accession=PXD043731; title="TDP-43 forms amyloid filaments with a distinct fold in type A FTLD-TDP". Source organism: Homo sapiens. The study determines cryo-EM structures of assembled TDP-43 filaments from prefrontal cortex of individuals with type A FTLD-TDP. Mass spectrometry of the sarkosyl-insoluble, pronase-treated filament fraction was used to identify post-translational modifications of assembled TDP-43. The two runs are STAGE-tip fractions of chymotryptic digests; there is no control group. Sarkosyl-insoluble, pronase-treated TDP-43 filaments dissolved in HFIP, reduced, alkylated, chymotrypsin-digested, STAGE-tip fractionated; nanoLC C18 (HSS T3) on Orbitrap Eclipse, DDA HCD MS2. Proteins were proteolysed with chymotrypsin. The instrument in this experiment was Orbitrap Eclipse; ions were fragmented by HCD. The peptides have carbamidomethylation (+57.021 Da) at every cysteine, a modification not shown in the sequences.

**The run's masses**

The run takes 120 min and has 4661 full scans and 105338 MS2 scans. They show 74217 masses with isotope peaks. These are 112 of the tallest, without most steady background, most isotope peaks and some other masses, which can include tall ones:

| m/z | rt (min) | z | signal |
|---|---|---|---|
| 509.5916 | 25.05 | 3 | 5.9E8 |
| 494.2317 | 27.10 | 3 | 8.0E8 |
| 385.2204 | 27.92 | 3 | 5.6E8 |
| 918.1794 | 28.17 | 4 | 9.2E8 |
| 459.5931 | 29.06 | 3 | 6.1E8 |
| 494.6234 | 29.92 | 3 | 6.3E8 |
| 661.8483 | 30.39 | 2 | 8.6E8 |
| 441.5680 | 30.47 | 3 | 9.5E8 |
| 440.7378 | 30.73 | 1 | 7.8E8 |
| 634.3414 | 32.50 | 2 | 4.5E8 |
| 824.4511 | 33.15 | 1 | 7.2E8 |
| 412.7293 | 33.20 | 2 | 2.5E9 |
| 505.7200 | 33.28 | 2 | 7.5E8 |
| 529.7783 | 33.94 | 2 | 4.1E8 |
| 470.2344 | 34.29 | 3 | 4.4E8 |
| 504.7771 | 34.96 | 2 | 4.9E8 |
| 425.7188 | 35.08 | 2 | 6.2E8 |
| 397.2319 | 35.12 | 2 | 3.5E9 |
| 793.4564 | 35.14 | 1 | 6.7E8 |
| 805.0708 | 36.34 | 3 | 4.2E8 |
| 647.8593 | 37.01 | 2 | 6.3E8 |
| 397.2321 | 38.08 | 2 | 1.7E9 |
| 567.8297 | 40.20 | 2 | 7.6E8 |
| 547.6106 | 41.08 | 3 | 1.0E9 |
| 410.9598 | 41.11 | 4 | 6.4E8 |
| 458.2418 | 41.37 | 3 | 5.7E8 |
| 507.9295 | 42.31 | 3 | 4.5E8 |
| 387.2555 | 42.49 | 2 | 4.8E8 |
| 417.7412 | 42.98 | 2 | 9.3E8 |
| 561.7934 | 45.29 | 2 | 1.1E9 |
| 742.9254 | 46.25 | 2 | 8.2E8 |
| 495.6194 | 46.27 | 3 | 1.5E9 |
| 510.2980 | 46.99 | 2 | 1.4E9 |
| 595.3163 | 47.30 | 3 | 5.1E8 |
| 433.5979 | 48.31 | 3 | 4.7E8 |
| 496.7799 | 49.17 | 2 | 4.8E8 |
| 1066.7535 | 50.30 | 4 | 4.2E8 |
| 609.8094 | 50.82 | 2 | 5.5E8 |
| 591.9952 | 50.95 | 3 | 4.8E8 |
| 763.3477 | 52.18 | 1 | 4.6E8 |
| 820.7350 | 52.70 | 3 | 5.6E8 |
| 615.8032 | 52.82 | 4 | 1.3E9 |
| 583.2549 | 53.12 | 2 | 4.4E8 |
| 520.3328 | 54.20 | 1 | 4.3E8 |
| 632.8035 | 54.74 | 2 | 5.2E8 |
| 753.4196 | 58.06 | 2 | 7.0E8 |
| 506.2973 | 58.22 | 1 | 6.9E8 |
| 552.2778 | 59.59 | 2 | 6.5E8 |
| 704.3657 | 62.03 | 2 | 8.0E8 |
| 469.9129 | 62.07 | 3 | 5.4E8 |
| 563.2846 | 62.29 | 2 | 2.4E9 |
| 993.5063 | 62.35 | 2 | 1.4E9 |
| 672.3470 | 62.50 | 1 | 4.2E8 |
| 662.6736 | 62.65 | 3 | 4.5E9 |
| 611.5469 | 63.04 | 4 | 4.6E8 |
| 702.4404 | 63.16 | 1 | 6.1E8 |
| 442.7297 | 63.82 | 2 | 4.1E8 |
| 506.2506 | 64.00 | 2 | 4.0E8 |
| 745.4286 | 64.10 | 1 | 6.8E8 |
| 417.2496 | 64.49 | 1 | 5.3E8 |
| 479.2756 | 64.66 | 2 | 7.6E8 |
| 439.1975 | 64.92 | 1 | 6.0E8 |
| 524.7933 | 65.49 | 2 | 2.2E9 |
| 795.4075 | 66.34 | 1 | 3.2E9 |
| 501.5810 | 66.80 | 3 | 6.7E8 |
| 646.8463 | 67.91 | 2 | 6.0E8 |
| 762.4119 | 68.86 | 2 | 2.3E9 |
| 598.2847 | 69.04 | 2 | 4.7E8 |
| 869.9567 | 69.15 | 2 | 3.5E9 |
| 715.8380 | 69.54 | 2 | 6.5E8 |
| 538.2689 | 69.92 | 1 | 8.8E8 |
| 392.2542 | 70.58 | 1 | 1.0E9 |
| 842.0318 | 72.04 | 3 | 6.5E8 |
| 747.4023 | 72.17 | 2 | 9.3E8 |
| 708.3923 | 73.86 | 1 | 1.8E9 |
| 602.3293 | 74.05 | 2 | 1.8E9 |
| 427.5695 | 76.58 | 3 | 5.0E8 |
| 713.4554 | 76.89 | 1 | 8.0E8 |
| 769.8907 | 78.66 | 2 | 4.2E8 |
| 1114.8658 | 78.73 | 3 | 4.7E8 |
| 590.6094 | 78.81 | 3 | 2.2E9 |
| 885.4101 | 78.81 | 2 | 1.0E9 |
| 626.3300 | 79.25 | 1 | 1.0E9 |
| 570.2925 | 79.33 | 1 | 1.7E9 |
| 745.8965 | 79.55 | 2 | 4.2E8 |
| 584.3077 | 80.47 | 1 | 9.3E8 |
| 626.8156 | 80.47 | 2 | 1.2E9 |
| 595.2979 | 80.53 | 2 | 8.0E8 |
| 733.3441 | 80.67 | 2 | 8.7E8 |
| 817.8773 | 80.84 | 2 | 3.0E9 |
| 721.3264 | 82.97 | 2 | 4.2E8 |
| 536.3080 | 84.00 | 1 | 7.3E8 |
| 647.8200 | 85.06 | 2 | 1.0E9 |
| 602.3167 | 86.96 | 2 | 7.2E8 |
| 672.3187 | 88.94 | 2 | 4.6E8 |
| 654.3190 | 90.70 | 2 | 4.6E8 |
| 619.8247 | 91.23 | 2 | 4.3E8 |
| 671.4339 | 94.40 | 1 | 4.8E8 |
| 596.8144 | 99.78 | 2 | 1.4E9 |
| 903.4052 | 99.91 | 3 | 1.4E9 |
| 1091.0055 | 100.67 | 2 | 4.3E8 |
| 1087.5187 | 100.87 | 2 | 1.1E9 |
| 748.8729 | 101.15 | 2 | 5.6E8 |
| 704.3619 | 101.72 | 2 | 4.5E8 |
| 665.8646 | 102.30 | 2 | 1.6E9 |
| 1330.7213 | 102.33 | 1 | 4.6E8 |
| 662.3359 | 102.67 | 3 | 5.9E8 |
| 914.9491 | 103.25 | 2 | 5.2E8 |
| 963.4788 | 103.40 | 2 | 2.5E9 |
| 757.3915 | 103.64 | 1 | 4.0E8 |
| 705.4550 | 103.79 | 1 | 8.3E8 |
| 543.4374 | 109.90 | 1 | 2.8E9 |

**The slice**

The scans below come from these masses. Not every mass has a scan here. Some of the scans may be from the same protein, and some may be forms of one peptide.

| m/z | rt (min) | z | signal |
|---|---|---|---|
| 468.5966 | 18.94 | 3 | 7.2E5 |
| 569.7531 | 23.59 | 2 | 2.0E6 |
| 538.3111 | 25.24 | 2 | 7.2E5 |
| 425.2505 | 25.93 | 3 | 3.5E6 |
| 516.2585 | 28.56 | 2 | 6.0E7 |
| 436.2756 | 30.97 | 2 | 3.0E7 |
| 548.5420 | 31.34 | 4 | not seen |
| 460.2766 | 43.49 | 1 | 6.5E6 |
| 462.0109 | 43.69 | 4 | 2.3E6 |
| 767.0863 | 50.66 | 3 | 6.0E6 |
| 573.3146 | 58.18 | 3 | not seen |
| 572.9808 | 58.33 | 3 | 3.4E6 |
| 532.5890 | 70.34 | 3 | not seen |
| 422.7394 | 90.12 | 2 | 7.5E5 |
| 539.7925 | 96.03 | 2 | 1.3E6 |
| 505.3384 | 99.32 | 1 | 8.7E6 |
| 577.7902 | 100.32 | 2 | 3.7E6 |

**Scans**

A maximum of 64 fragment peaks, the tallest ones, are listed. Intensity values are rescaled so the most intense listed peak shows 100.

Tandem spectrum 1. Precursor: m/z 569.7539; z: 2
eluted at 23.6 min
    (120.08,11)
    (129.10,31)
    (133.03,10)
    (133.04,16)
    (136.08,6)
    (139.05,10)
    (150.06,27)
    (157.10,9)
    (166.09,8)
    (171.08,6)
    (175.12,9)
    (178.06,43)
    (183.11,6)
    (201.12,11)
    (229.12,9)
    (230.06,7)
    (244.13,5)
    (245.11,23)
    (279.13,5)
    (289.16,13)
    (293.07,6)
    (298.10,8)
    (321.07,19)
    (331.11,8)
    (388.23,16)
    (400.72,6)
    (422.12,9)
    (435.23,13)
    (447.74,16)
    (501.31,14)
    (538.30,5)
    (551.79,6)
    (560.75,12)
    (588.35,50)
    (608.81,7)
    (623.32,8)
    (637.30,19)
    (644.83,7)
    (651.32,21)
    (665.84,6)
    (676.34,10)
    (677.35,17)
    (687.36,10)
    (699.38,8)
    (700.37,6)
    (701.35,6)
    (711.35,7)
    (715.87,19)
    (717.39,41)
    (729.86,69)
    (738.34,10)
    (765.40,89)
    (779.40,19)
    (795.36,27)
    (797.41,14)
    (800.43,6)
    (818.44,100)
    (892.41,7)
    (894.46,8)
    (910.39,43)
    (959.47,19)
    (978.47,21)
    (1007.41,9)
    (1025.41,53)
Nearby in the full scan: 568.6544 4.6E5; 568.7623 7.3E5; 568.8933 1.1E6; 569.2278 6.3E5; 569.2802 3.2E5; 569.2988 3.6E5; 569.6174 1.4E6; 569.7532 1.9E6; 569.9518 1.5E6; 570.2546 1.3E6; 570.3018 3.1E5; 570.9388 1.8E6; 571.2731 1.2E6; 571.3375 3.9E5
Peak labels: 279.13 y_2 +PY, 435.23 y_3 +R, 637.30 y_5 +SD, 738.34 y_6 +T, 795.36 y_7 +G, 910.39 y_8 +D, 1025.41 y_9 +D, 229.12 b_2 +ID, 1007.41 y_9-H2O, 201.12 a_2, 560.75 precursor-H2O^2, 136.08 immonium Y
Suggested sequence: IDDGTSDRPY [0.99]
Further peaks fit a co-eluting peptide: CCTESLVNR, 2+, precursor 569.75. Ions: 175.12 y_1, 289.16 y_2, 321.07 b_2, 388.23 y_3, 422.12 b_3, 501.31 y_4, 588.35 y_5, 717.39 y_6, 818.44 y_7, 978.47 y_8

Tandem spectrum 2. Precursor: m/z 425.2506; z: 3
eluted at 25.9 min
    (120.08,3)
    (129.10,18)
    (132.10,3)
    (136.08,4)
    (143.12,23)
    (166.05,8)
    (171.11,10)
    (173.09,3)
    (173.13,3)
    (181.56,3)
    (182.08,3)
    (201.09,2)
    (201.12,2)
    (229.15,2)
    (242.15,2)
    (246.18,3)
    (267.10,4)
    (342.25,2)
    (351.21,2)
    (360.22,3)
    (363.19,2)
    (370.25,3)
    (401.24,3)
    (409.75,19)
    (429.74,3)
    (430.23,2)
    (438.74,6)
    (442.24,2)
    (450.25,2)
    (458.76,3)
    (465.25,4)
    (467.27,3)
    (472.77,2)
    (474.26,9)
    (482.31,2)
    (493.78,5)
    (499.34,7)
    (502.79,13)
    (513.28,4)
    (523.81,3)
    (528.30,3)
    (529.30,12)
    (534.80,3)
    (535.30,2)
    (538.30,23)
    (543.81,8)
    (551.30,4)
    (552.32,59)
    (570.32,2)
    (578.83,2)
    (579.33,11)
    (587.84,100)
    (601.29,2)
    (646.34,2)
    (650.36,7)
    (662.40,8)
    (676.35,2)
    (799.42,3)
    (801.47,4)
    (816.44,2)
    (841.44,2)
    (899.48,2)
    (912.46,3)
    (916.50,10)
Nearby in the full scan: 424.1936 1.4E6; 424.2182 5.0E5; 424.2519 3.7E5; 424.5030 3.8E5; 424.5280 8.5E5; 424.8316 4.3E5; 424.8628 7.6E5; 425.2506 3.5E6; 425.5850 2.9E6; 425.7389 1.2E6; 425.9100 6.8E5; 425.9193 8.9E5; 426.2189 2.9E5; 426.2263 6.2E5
Peak labels: 246.18 y_2 +KV, 499.34 y_4 +PR, 662.40 y_5 +Y, 409.75 y_6^2 +R, 467.27 y_7^2 +D, 523.81 y_8^2 +I, 552.32 y_9^2 +G, 587.84 y_10^2 +A, 171.11 b_2 +VA, 578.83 b_10^2, 229.15 y_2-NH3, 482.31 y_4-NH3, 801.47 y_6-NH3, 401.24 y_6-NH3^2, 916.50 y_7-NH3, 458.76 y_7-NH3^2, 543.81 y_9-NH3^2, 579.33 y_10-NH3^2, 570.32 b_10-NH3^2, 143.12 a_2, 242.15 internal AGI, 442.24 internal GIDR, 136.08 immonium Y
Suggested sequence: VAGIDRYPRKV [0.99]

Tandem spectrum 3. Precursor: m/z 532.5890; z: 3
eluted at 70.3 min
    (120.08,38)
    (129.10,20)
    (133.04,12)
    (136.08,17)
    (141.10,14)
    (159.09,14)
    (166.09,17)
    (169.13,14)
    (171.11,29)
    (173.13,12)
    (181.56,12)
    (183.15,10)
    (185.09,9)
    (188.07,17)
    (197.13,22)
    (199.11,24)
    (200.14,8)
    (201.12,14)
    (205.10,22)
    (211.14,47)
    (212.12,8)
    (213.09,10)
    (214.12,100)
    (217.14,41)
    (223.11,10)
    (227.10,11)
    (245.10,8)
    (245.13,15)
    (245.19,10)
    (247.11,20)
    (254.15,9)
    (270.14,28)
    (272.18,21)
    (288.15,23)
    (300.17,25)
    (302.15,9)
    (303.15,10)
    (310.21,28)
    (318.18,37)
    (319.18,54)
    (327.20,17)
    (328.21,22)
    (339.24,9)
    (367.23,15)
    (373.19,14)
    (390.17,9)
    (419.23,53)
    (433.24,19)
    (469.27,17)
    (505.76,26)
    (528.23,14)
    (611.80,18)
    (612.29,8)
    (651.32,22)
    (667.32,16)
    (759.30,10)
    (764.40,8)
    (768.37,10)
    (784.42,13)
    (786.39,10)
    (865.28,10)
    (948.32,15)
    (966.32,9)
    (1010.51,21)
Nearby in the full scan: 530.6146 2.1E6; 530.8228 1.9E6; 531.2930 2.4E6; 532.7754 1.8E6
Peak labels: 166.09 y_1 +F, 784.42 y_6, 1010.51 y_8 +PE, 505.76 y_8^2, 611.80 y_10^2 +PD, 245.13 b_2 +ML, 667.32 y_11-H2O^2, 217.14 a_2, 120.08 immonium F
Suggested sequence: MLEPDPEHRPDIF [0.90]

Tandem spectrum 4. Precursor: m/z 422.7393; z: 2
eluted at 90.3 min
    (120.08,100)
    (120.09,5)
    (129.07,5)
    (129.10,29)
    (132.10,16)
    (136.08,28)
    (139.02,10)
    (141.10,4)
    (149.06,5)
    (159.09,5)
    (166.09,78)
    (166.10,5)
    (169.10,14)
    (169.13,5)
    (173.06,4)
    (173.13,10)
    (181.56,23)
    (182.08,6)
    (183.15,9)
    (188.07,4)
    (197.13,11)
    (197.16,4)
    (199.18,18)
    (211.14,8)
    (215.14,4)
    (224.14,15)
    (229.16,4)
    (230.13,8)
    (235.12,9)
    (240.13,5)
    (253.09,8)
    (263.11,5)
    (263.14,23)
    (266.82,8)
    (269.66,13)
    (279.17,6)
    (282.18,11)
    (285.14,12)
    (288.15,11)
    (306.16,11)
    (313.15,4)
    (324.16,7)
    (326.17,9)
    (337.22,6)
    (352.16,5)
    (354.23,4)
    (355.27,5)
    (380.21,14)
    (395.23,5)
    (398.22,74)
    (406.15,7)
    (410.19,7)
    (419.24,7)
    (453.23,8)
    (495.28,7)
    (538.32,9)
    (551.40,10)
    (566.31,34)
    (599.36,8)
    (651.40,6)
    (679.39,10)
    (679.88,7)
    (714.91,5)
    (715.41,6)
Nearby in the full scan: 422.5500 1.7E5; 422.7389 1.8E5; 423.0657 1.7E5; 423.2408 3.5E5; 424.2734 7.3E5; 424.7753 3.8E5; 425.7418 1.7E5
Peak labels: 166.09 y_1 +F, 279.17 y_2 +L, 285.14 b_2 +HF, 398.22 b_3 +I, 495.28 b_4 +P, 566.31 b_5 +A, 679.39 b_6 +L, 380.21 b_3-H2O, 538.32 a_5, 651.40 a_6, 141.10 internal PA-CO, 169.10 internal PA, 183.15 internal IP-CO, 211.14 internal IP, 282.18 internal IPA, 120.08 immonium F
Suggested sequence: HFIPALF [0.45]; else LFHPALF [0.45]
The evidence is split between these peptides.

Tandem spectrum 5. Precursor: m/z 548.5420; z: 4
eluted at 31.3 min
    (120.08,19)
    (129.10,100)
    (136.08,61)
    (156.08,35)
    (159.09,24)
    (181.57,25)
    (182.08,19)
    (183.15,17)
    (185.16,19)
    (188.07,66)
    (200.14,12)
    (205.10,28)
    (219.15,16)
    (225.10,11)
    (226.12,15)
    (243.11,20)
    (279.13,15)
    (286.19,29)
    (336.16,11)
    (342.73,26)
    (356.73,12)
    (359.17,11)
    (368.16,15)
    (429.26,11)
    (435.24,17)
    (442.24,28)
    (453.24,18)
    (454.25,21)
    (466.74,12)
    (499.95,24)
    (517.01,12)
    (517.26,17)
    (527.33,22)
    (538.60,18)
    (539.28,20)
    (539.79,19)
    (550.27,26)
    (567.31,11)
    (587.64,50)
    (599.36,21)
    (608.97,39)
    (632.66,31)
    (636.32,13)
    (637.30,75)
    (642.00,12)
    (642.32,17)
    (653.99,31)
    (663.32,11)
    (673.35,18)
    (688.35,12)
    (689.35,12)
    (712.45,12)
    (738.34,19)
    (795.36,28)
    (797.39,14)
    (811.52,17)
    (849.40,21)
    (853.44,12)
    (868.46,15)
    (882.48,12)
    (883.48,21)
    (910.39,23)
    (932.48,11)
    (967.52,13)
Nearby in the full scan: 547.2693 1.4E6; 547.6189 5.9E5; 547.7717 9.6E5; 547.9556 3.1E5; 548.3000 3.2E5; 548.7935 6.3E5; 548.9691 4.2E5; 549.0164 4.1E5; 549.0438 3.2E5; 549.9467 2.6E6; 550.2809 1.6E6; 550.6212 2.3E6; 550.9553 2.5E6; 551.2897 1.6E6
Against scan 1, the neutral mass is about 1052.65 Da heavier. Recurring here: scan 1's y_2, y_3, y_5, y_6, y_7 and y_8.
Peak labels: 182.08 y_1 +Y, 279.13 y_2 +P, 435.24 y_3 +R, 550.27 y_4 +D, 637.30 y_5 +S, 738.34 y_6 +T, 795.36 y_7 +G, 910.39 y_8 +D, 429.26 b_4, 599.36 b_6 +AV, 712.45 b_7 +I, 356.73 b_7^2, 811.52 b_8 +V, 527.33 b_10^2 +KN, 359.17 internal SDR, 136.08 immonium Y
Suggested sequence: SGRKAVIVKNIDDGTSDRPY [0.99]

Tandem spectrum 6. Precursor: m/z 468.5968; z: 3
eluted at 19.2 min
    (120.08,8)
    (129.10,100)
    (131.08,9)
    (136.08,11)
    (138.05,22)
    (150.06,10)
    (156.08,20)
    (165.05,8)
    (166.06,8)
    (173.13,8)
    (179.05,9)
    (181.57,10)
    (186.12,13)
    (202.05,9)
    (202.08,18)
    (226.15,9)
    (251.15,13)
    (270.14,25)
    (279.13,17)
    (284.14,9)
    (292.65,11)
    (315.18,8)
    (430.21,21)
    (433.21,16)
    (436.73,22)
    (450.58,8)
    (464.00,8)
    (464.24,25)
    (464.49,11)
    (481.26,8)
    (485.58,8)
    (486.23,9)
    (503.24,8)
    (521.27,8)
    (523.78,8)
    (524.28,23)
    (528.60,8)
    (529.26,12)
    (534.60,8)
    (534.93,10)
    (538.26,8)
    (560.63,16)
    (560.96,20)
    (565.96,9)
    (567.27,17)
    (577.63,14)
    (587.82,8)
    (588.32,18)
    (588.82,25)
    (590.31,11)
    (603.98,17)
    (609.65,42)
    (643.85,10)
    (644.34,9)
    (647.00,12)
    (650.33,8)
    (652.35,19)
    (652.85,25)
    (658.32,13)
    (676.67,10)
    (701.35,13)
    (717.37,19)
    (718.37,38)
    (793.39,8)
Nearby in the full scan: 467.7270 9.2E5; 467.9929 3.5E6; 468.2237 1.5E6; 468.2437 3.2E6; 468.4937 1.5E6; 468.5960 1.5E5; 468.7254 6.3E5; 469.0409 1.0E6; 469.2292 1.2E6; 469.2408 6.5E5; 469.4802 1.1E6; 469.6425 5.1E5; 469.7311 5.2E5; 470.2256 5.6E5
Peak labels: no ion series assigned
Suggested sequence: unknown

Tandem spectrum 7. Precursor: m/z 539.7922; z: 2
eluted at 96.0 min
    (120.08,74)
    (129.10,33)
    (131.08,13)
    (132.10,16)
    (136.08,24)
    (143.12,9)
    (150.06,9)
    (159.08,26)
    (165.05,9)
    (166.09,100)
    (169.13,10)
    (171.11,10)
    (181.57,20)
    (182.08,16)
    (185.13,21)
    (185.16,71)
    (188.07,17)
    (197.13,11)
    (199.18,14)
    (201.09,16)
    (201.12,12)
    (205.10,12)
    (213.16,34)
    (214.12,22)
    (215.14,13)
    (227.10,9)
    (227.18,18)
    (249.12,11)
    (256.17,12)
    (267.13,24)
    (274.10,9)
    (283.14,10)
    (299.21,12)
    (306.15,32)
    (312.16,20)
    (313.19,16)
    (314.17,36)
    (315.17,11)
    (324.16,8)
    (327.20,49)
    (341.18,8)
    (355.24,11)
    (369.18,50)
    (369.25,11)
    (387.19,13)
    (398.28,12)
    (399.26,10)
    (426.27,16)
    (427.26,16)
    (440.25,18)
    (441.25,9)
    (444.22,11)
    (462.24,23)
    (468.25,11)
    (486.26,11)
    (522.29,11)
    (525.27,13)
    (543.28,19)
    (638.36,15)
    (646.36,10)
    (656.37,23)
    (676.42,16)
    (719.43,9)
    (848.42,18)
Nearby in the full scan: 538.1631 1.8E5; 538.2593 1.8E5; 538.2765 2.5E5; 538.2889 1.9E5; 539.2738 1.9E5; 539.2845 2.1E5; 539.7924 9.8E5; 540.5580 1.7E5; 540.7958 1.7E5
Peak labels: 166.09 y_1 +F, 267.13 y_2 +T, 324.16 y_3 +G, 213.16 b_2 +VL, 486.26 b_5 +GDT, 656.37 b_7 +LG, 249.12 y_2-H2O, 306.15 y_3-H2O, 462.24 y_5-H2O, 848.42 y_9-H2O, 468.25 b_5-H2O, 638.36 b_7-H2O, 185.16 a_2, 214.12 internal GVG, 274.10 internal GDT, 315.17 internal GVGT, 327.20 internal LGVG, 387.19 internal LGDT, 120.08 immonium F
Suggested sequence: VLGDTLGVGTF [0.99]

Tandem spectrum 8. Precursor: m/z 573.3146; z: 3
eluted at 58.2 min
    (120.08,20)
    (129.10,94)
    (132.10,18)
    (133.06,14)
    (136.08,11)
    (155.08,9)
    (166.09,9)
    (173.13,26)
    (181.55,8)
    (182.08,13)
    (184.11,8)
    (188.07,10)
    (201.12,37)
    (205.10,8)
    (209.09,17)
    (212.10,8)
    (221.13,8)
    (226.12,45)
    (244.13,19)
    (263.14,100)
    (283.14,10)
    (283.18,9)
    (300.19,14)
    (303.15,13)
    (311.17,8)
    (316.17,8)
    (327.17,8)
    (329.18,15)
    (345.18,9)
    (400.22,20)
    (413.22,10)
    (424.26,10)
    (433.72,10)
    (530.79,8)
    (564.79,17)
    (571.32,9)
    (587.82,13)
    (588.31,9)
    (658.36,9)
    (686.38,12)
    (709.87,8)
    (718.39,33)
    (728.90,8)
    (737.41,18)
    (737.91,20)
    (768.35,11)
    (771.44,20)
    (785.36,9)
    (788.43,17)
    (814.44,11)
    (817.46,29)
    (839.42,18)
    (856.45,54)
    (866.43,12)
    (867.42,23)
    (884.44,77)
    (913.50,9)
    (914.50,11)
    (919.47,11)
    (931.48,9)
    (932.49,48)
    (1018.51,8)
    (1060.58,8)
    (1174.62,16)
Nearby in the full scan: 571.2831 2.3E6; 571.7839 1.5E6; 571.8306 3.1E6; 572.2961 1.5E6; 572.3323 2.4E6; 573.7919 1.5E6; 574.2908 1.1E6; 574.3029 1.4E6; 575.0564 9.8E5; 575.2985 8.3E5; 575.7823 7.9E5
Peak labels: 132.10 y_1 +L, 300.19 y_3 +PA, 571.32 y_5 +RD, 718.39 y_6 +F, 817.46 y_7 +V, 932.49 y_8 +D, 1060.58 y_9 +K, 530.79 y_9^2, 1174.62 y_10 +N, 587.82 y_10^2, 737.41 y_13^2 +TVV, 244.13 b_2 +DK, 345.18 b_3 +T, 329.18 b_6^2 +VVN, 728.90 y_13-NH3^2, 226.12 b_2-H2O, 327.17 b_3-H2O, 120.08 immonium F, 737.91 y_13^2 isotope
Suggested sequence: DKTVVNKDVFRDPAL as its M+1 isotope [0.99]

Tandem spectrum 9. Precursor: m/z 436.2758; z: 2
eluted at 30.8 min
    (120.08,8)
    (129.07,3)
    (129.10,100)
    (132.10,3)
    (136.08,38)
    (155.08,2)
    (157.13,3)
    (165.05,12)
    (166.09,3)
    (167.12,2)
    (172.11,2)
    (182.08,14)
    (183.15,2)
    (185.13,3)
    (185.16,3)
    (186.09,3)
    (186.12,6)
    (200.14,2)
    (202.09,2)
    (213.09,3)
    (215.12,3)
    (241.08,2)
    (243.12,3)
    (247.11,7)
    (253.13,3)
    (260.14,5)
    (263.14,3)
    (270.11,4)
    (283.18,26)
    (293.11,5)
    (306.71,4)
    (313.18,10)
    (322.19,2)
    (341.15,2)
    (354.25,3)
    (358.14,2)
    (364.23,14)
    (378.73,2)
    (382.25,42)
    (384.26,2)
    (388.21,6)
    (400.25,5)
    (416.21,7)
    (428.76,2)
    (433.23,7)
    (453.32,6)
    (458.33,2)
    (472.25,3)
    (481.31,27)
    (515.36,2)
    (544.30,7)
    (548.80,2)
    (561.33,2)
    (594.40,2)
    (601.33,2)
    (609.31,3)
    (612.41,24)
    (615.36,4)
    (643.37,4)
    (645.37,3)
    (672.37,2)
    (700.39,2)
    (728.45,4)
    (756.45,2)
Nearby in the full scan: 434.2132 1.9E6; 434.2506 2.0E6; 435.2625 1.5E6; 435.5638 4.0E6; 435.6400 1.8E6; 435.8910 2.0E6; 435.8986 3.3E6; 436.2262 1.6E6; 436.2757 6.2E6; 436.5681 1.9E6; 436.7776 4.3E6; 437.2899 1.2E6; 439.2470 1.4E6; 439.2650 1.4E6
Peak labels: 132.10 y_1 +L, 458.33 y_4 +KVV, 515.36 y_5 +G, 612.41 y_6 +P, 306.71 y_6^2, 260.14 b_2 +MK, 243.12 b_2-NH3
Suggested sequence: MKPGKVVL [0.90]

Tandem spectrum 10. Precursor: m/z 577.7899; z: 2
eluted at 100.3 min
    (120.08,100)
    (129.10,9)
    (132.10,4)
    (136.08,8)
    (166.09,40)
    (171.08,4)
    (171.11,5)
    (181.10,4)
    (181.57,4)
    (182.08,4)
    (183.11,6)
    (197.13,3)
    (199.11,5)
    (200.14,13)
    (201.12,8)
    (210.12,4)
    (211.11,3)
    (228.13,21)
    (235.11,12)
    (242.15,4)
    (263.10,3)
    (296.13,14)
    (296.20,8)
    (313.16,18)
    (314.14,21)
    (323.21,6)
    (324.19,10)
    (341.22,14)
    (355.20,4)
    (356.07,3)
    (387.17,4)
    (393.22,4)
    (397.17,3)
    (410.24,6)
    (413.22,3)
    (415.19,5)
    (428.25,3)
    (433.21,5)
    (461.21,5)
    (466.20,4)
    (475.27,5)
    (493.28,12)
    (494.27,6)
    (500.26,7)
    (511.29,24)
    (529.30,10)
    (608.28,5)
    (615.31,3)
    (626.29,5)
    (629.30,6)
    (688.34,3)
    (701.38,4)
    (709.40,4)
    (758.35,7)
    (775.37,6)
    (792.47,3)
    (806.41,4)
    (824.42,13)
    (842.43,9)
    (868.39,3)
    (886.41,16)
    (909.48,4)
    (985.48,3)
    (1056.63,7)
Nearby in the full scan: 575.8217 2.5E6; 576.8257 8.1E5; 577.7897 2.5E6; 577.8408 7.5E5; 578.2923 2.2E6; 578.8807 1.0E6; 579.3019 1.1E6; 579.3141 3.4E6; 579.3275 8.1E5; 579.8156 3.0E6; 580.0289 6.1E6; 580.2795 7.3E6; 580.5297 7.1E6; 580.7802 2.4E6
Peak labels: 166.09 y_1 +F, 313.16 y_2 +F, 626.29 y_5 +PTD, 228.13 b_2 +QV, 341.22 b_3 +I, 428.25 b_4 +S, 529.30 b_5 +T, 842.43 b_8 +PTD, 608.28 y_5-H2O, 210.12 b_2-H2O, 211.11 b_2-NH3, 323.21 b_3-H2O, 324.19 b_3-NH3, 410.24 b_4-H2O, 511.29 b_5-H2O, 709.40 b_7-H2O, 824.42 b_8-H2O, 200.14 a_2, 171.11 internal TP-CO, 181.10 internal TP-H2O, 183.11 internal IS-H2O, 199.11 internal TP, 201.12 internal IS, 235.11 internal DF-CO, 263.10 internal DF, 296.13 internal PTD-H2O, 314.14 internal PTD, 415.19 internal TPTD, 461.21 internal PTDF, 120.08 immonium F
Suggested sequence: QVISTPTDFF [0.99]

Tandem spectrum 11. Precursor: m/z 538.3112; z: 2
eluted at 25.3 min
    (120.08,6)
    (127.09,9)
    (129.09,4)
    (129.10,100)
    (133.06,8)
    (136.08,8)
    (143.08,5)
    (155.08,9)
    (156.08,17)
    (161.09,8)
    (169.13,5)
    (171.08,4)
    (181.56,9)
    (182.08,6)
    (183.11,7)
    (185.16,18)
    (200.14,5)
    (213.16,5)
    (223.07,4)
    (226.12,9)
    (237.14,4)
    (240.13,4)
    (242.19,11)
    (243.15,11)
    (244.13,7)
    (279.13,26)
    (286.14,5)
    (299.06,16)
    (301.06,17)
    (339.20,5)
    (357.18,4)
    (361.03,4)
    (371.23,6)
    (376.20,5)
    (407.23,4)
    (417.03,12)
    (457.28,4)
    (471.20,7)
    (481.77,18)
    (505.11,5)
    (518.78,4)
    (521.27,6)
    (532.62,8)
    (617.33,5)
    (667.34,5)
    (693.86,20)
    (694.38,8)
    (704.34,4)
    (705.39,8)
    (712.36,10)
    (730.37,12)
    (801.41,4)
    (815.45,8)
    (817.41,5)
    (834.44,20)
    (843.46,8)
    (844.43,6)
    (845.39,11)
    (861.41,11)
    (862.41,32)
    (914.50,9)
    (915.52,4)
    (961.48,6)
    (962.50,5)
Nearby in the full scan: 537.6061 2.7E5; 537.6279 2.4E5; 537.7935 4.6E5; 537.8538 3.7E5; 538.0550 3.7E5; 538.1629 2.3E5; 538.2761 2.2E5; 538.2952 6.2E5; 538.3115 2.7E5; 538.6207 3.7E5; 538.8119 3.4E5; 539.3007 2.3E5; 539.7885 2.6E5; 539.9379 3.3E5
Peak labels: 182.08 y_1 +Y, 279.13 y_2 +P, 407.23 y_3 +K, 521.27 y_4 +N, 705.39 y_6 +AI, 834.44 y_7 +E, 481.77 y_8^2 +K, 242.19 b_2 +LK, 371.23 b_3 +E, 617.33 y_5-NH3, 817.41 y_7-NH3, 136.08 immonium Y
Suggested sequence: LKEAINKPY [0.99]

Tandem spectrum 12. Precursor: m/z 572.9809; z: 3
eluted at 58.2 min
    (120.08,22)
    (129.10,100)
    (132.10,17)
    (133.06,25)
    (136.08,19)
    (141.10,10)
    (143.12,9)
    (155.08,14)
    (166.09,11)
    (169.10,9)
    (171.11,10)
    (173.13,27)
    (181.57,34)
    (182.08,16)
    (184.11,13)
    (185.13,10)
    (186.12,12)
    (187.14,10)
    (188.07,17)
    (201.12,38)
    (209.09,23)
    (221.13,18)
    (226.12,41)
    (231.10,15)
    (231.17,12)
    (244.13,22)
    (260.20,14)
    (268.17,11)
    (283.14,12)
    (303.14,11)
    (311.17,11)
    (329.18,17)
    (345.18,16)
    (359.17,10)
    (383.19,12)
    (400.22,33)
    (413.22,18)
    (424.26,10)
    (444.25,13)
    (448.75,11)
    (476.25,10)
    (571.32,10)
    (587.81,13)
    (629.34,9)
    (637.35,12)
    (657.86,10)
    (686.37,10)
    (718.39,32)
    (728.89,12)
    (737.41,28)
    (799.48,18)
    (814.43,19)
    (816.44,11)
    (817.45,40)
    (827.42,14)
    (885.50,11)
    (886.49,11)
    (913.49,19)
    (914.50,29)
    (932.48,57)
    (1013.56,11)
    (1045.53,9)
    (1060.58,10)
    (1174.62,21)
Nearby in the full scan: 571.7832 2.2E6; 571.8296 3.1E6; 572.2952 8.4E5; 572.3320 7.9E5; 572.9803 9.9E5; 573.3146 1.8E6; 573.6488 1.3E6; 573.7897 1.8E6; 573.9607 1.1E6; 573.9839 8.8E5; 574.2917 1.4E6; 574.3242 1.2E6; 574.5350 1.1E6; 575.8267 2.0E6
Peak labels: 132.10 y_1 +L, 571.32 y_5, 718.39 y_6 +F, 817.45 y_7 +V, 932.48 y_8 +D, 1060.58 y_9 +K, 1174.62 y_10 +N, 587.81 y_10^2, 637.35 y_11^2 +V, 737.41 y_13^2 +TV, 244.13 b_2 +DK, 345.18 b_3 +T, 444.25 b_4 +V, 329.18 b_6^2 +VN, 185.13 y_2-H2O, 400.22 y_7-H2O^2, 728.89 y_13-NH3^2, 226.12 b_2-H2O, 120.08 immonium F
Suggested sequence: DKTVVNKDVFRDPAL [0.99]

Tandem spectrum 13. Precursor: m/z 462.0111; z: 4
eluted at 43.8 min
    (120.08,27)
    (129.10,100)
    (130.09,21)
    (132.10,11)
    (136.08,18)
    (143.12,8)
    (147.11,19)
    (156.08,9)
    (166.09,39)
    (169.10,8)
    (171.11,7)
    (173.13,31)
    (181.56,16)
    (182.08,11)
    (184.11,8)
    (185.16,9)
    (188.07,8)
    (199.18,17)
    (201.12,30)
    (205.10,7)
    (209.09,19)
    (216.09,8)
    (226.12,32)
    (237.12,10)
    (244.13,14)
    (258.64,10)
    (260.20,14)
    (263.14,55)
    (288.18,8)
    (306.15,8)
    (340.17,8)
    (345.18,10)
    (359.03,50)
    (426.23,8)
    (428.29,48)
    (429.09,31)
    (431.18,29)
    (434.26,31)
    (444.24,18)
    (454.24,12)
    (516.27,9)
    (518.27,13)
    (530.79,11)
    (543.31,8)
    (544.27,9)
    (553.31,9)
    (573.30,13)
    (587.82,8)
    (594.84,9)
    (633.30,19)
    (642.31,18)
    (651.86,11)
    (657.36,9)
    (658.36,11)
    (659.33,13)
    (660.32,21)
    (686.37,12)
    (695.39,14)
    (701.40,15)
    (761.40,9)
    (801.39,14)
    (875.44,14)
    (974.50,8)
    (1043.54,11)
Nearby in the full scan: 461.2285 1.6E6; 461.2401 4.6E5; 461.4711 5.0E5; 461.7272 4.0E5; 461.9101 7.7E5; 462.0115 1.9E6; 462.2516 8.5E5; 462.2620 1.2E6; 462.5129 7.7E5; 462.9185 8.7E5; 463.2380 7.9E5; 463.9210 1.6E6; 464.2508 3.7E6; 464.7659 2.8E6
Relative to scan 12, the neutral mass is about 128.09 Da heavier. Recurring here: that scan's b_2, b_3 and b_4. Shifted by that mass, divided by the ion's charge: that scan's y_1 to 260.20 (y_2 here), y_11^2 to 701.40 (y_12^2 here).
Peak labels: 147.11 y_1 +K, 260.20 y_2 +L, 428.29 y_4 +PA, 530.79 y_9^2, 594.84 y_10^2 +K, 701.40 y_12^2 +VN, 244.13 b_2 +DK, 345.18 b_3 +T, 444.24 b_4 +V, 543.31 b_5 +V, 657.36 b_6 +N, 651.86 b_11^2, 129.10 y_1-H2O, 130.09 y_1-NH3, 226.12 b_2-H2O, 426.23 b_4-H2O, 518.27 internal DVFR, 120.08 immonium F
Suggested sequence: DKTVVNKDVFRDPALK [0.99]

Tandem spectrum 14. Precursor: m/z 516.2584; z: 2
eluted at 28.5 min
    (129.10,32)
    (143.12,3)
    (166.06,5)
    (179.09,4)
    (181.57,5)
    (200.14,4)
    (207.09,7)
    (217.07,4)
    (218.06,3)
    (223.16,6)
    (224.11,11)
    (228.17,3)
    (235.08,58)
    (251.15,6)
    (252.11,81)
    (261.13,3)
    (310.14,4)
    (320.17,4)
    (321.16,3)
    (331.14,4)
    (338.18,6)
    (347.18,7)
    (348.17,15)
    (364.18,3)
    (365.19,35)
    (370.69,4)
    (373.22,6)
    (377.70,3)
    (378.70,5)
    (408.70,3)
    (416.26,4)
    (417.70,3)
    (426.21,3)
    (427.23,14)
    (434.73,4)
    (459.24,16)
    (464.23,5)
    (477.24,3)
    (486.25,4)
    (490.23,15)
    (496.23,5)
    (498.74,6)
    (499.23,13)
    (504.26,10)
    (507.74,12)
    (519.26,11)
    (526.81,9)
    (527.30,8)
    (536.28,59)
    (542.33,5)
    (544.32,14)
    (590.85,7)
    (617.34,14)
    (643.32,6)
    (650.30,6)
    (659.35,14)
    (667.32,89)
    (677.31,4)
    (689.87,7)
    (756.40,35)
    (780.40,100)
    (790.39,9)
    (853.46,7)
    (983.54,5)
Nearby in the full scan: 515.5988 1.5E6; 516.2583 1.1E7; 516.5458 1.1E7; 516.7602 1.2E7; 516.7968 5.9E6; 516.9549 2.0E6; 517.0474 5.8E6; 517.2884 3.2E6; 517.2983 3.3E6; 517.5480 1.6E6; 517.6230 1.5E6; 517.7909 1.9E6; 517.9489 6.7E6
Peak labels: 338.18 y_2 +RY, 536.28 y_4 +PT, 667.32 y_5 +M, 780.40 y_6 +L, 459.24 y_7^2 +H, 252.11 b_2 +NH, 365.19 b_3 +L, 496.23 b_4 +M, 320.17 y_2-H2O, 321.16 y_2-NH3, 519.26 y_4-NH3, 650.30 y_5-NH3, 235.08 b_2-NH3, 347.18 b_3-H2O, 348.17 b_3-NH3, 677.31 b_6-NH3, 224.11 a_2, 507.74 precursor-NH3^2, 223.16 internal HL-CO, 251.15 internal HL, 486.25 internal MPTR
Suggested sequence: NHLMPTRY [0.99]

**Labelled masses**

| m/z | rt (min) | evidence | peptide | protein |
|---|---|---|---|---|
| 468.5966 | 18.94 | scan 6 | unknown | - |
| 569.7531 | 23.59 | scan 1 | IDDGTSDRPY | RPL27 |
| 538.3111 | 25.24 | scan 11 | LKEAINKPY | KRIT1 |
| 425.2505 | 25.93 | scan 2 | VAGIDRYPRKV | RPL27 |
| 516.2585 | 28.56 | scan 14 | NHLMPTRY | RPL27 |
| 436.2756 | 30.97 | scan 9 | MKPGKVVL | RPL27 |
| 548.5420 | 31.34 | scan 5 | SGRKAVIVKNIDDGTSDRPY | RPL27 |
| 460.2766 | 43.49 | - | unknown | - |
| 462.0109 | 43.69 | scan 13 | DKTVVNKDVFRDPALK | RPL27 |
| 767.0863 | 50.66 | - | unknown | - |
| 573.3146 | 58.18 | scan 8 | DKTVVNKDVFRDPAL as its M+1 isotope | RPL27 |
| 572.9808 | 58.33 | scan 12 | DKTVVNKDVFRDPAL | RPL27 |
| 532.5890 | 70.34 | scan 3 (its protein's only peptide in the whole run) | MLEPDPEHRPDIF | BMP2K (rests on one peptide) |
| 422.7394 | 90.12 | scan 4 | HFIPALF (only a guess) | KRIT1, if the peptide is right |
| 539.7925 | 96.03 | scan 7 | VLGDTLGVGTF | PRKAA2 |
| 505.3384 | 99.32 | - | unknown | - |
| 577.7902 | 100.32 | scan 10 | QVISTPTDFF | PRKAA2 |

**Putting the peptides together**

- Scans 1, 2, 5, 8, 9, 12, 13 and 14: 7 peptides of Large ribosomal subunit protein eL27 (RPL27, P61353). These scans cover residues 5-12, 19-38, 43-53, 78-85 and 92-107 of its 136 residues.
- Scans 7 and 10: 2 peptides of 5'-AMP-activated protein kinase catalytic subunit alpha-2 (PRKAA2, P54646). These scans cover residues 17-27 and 81-90 of its 552 residues.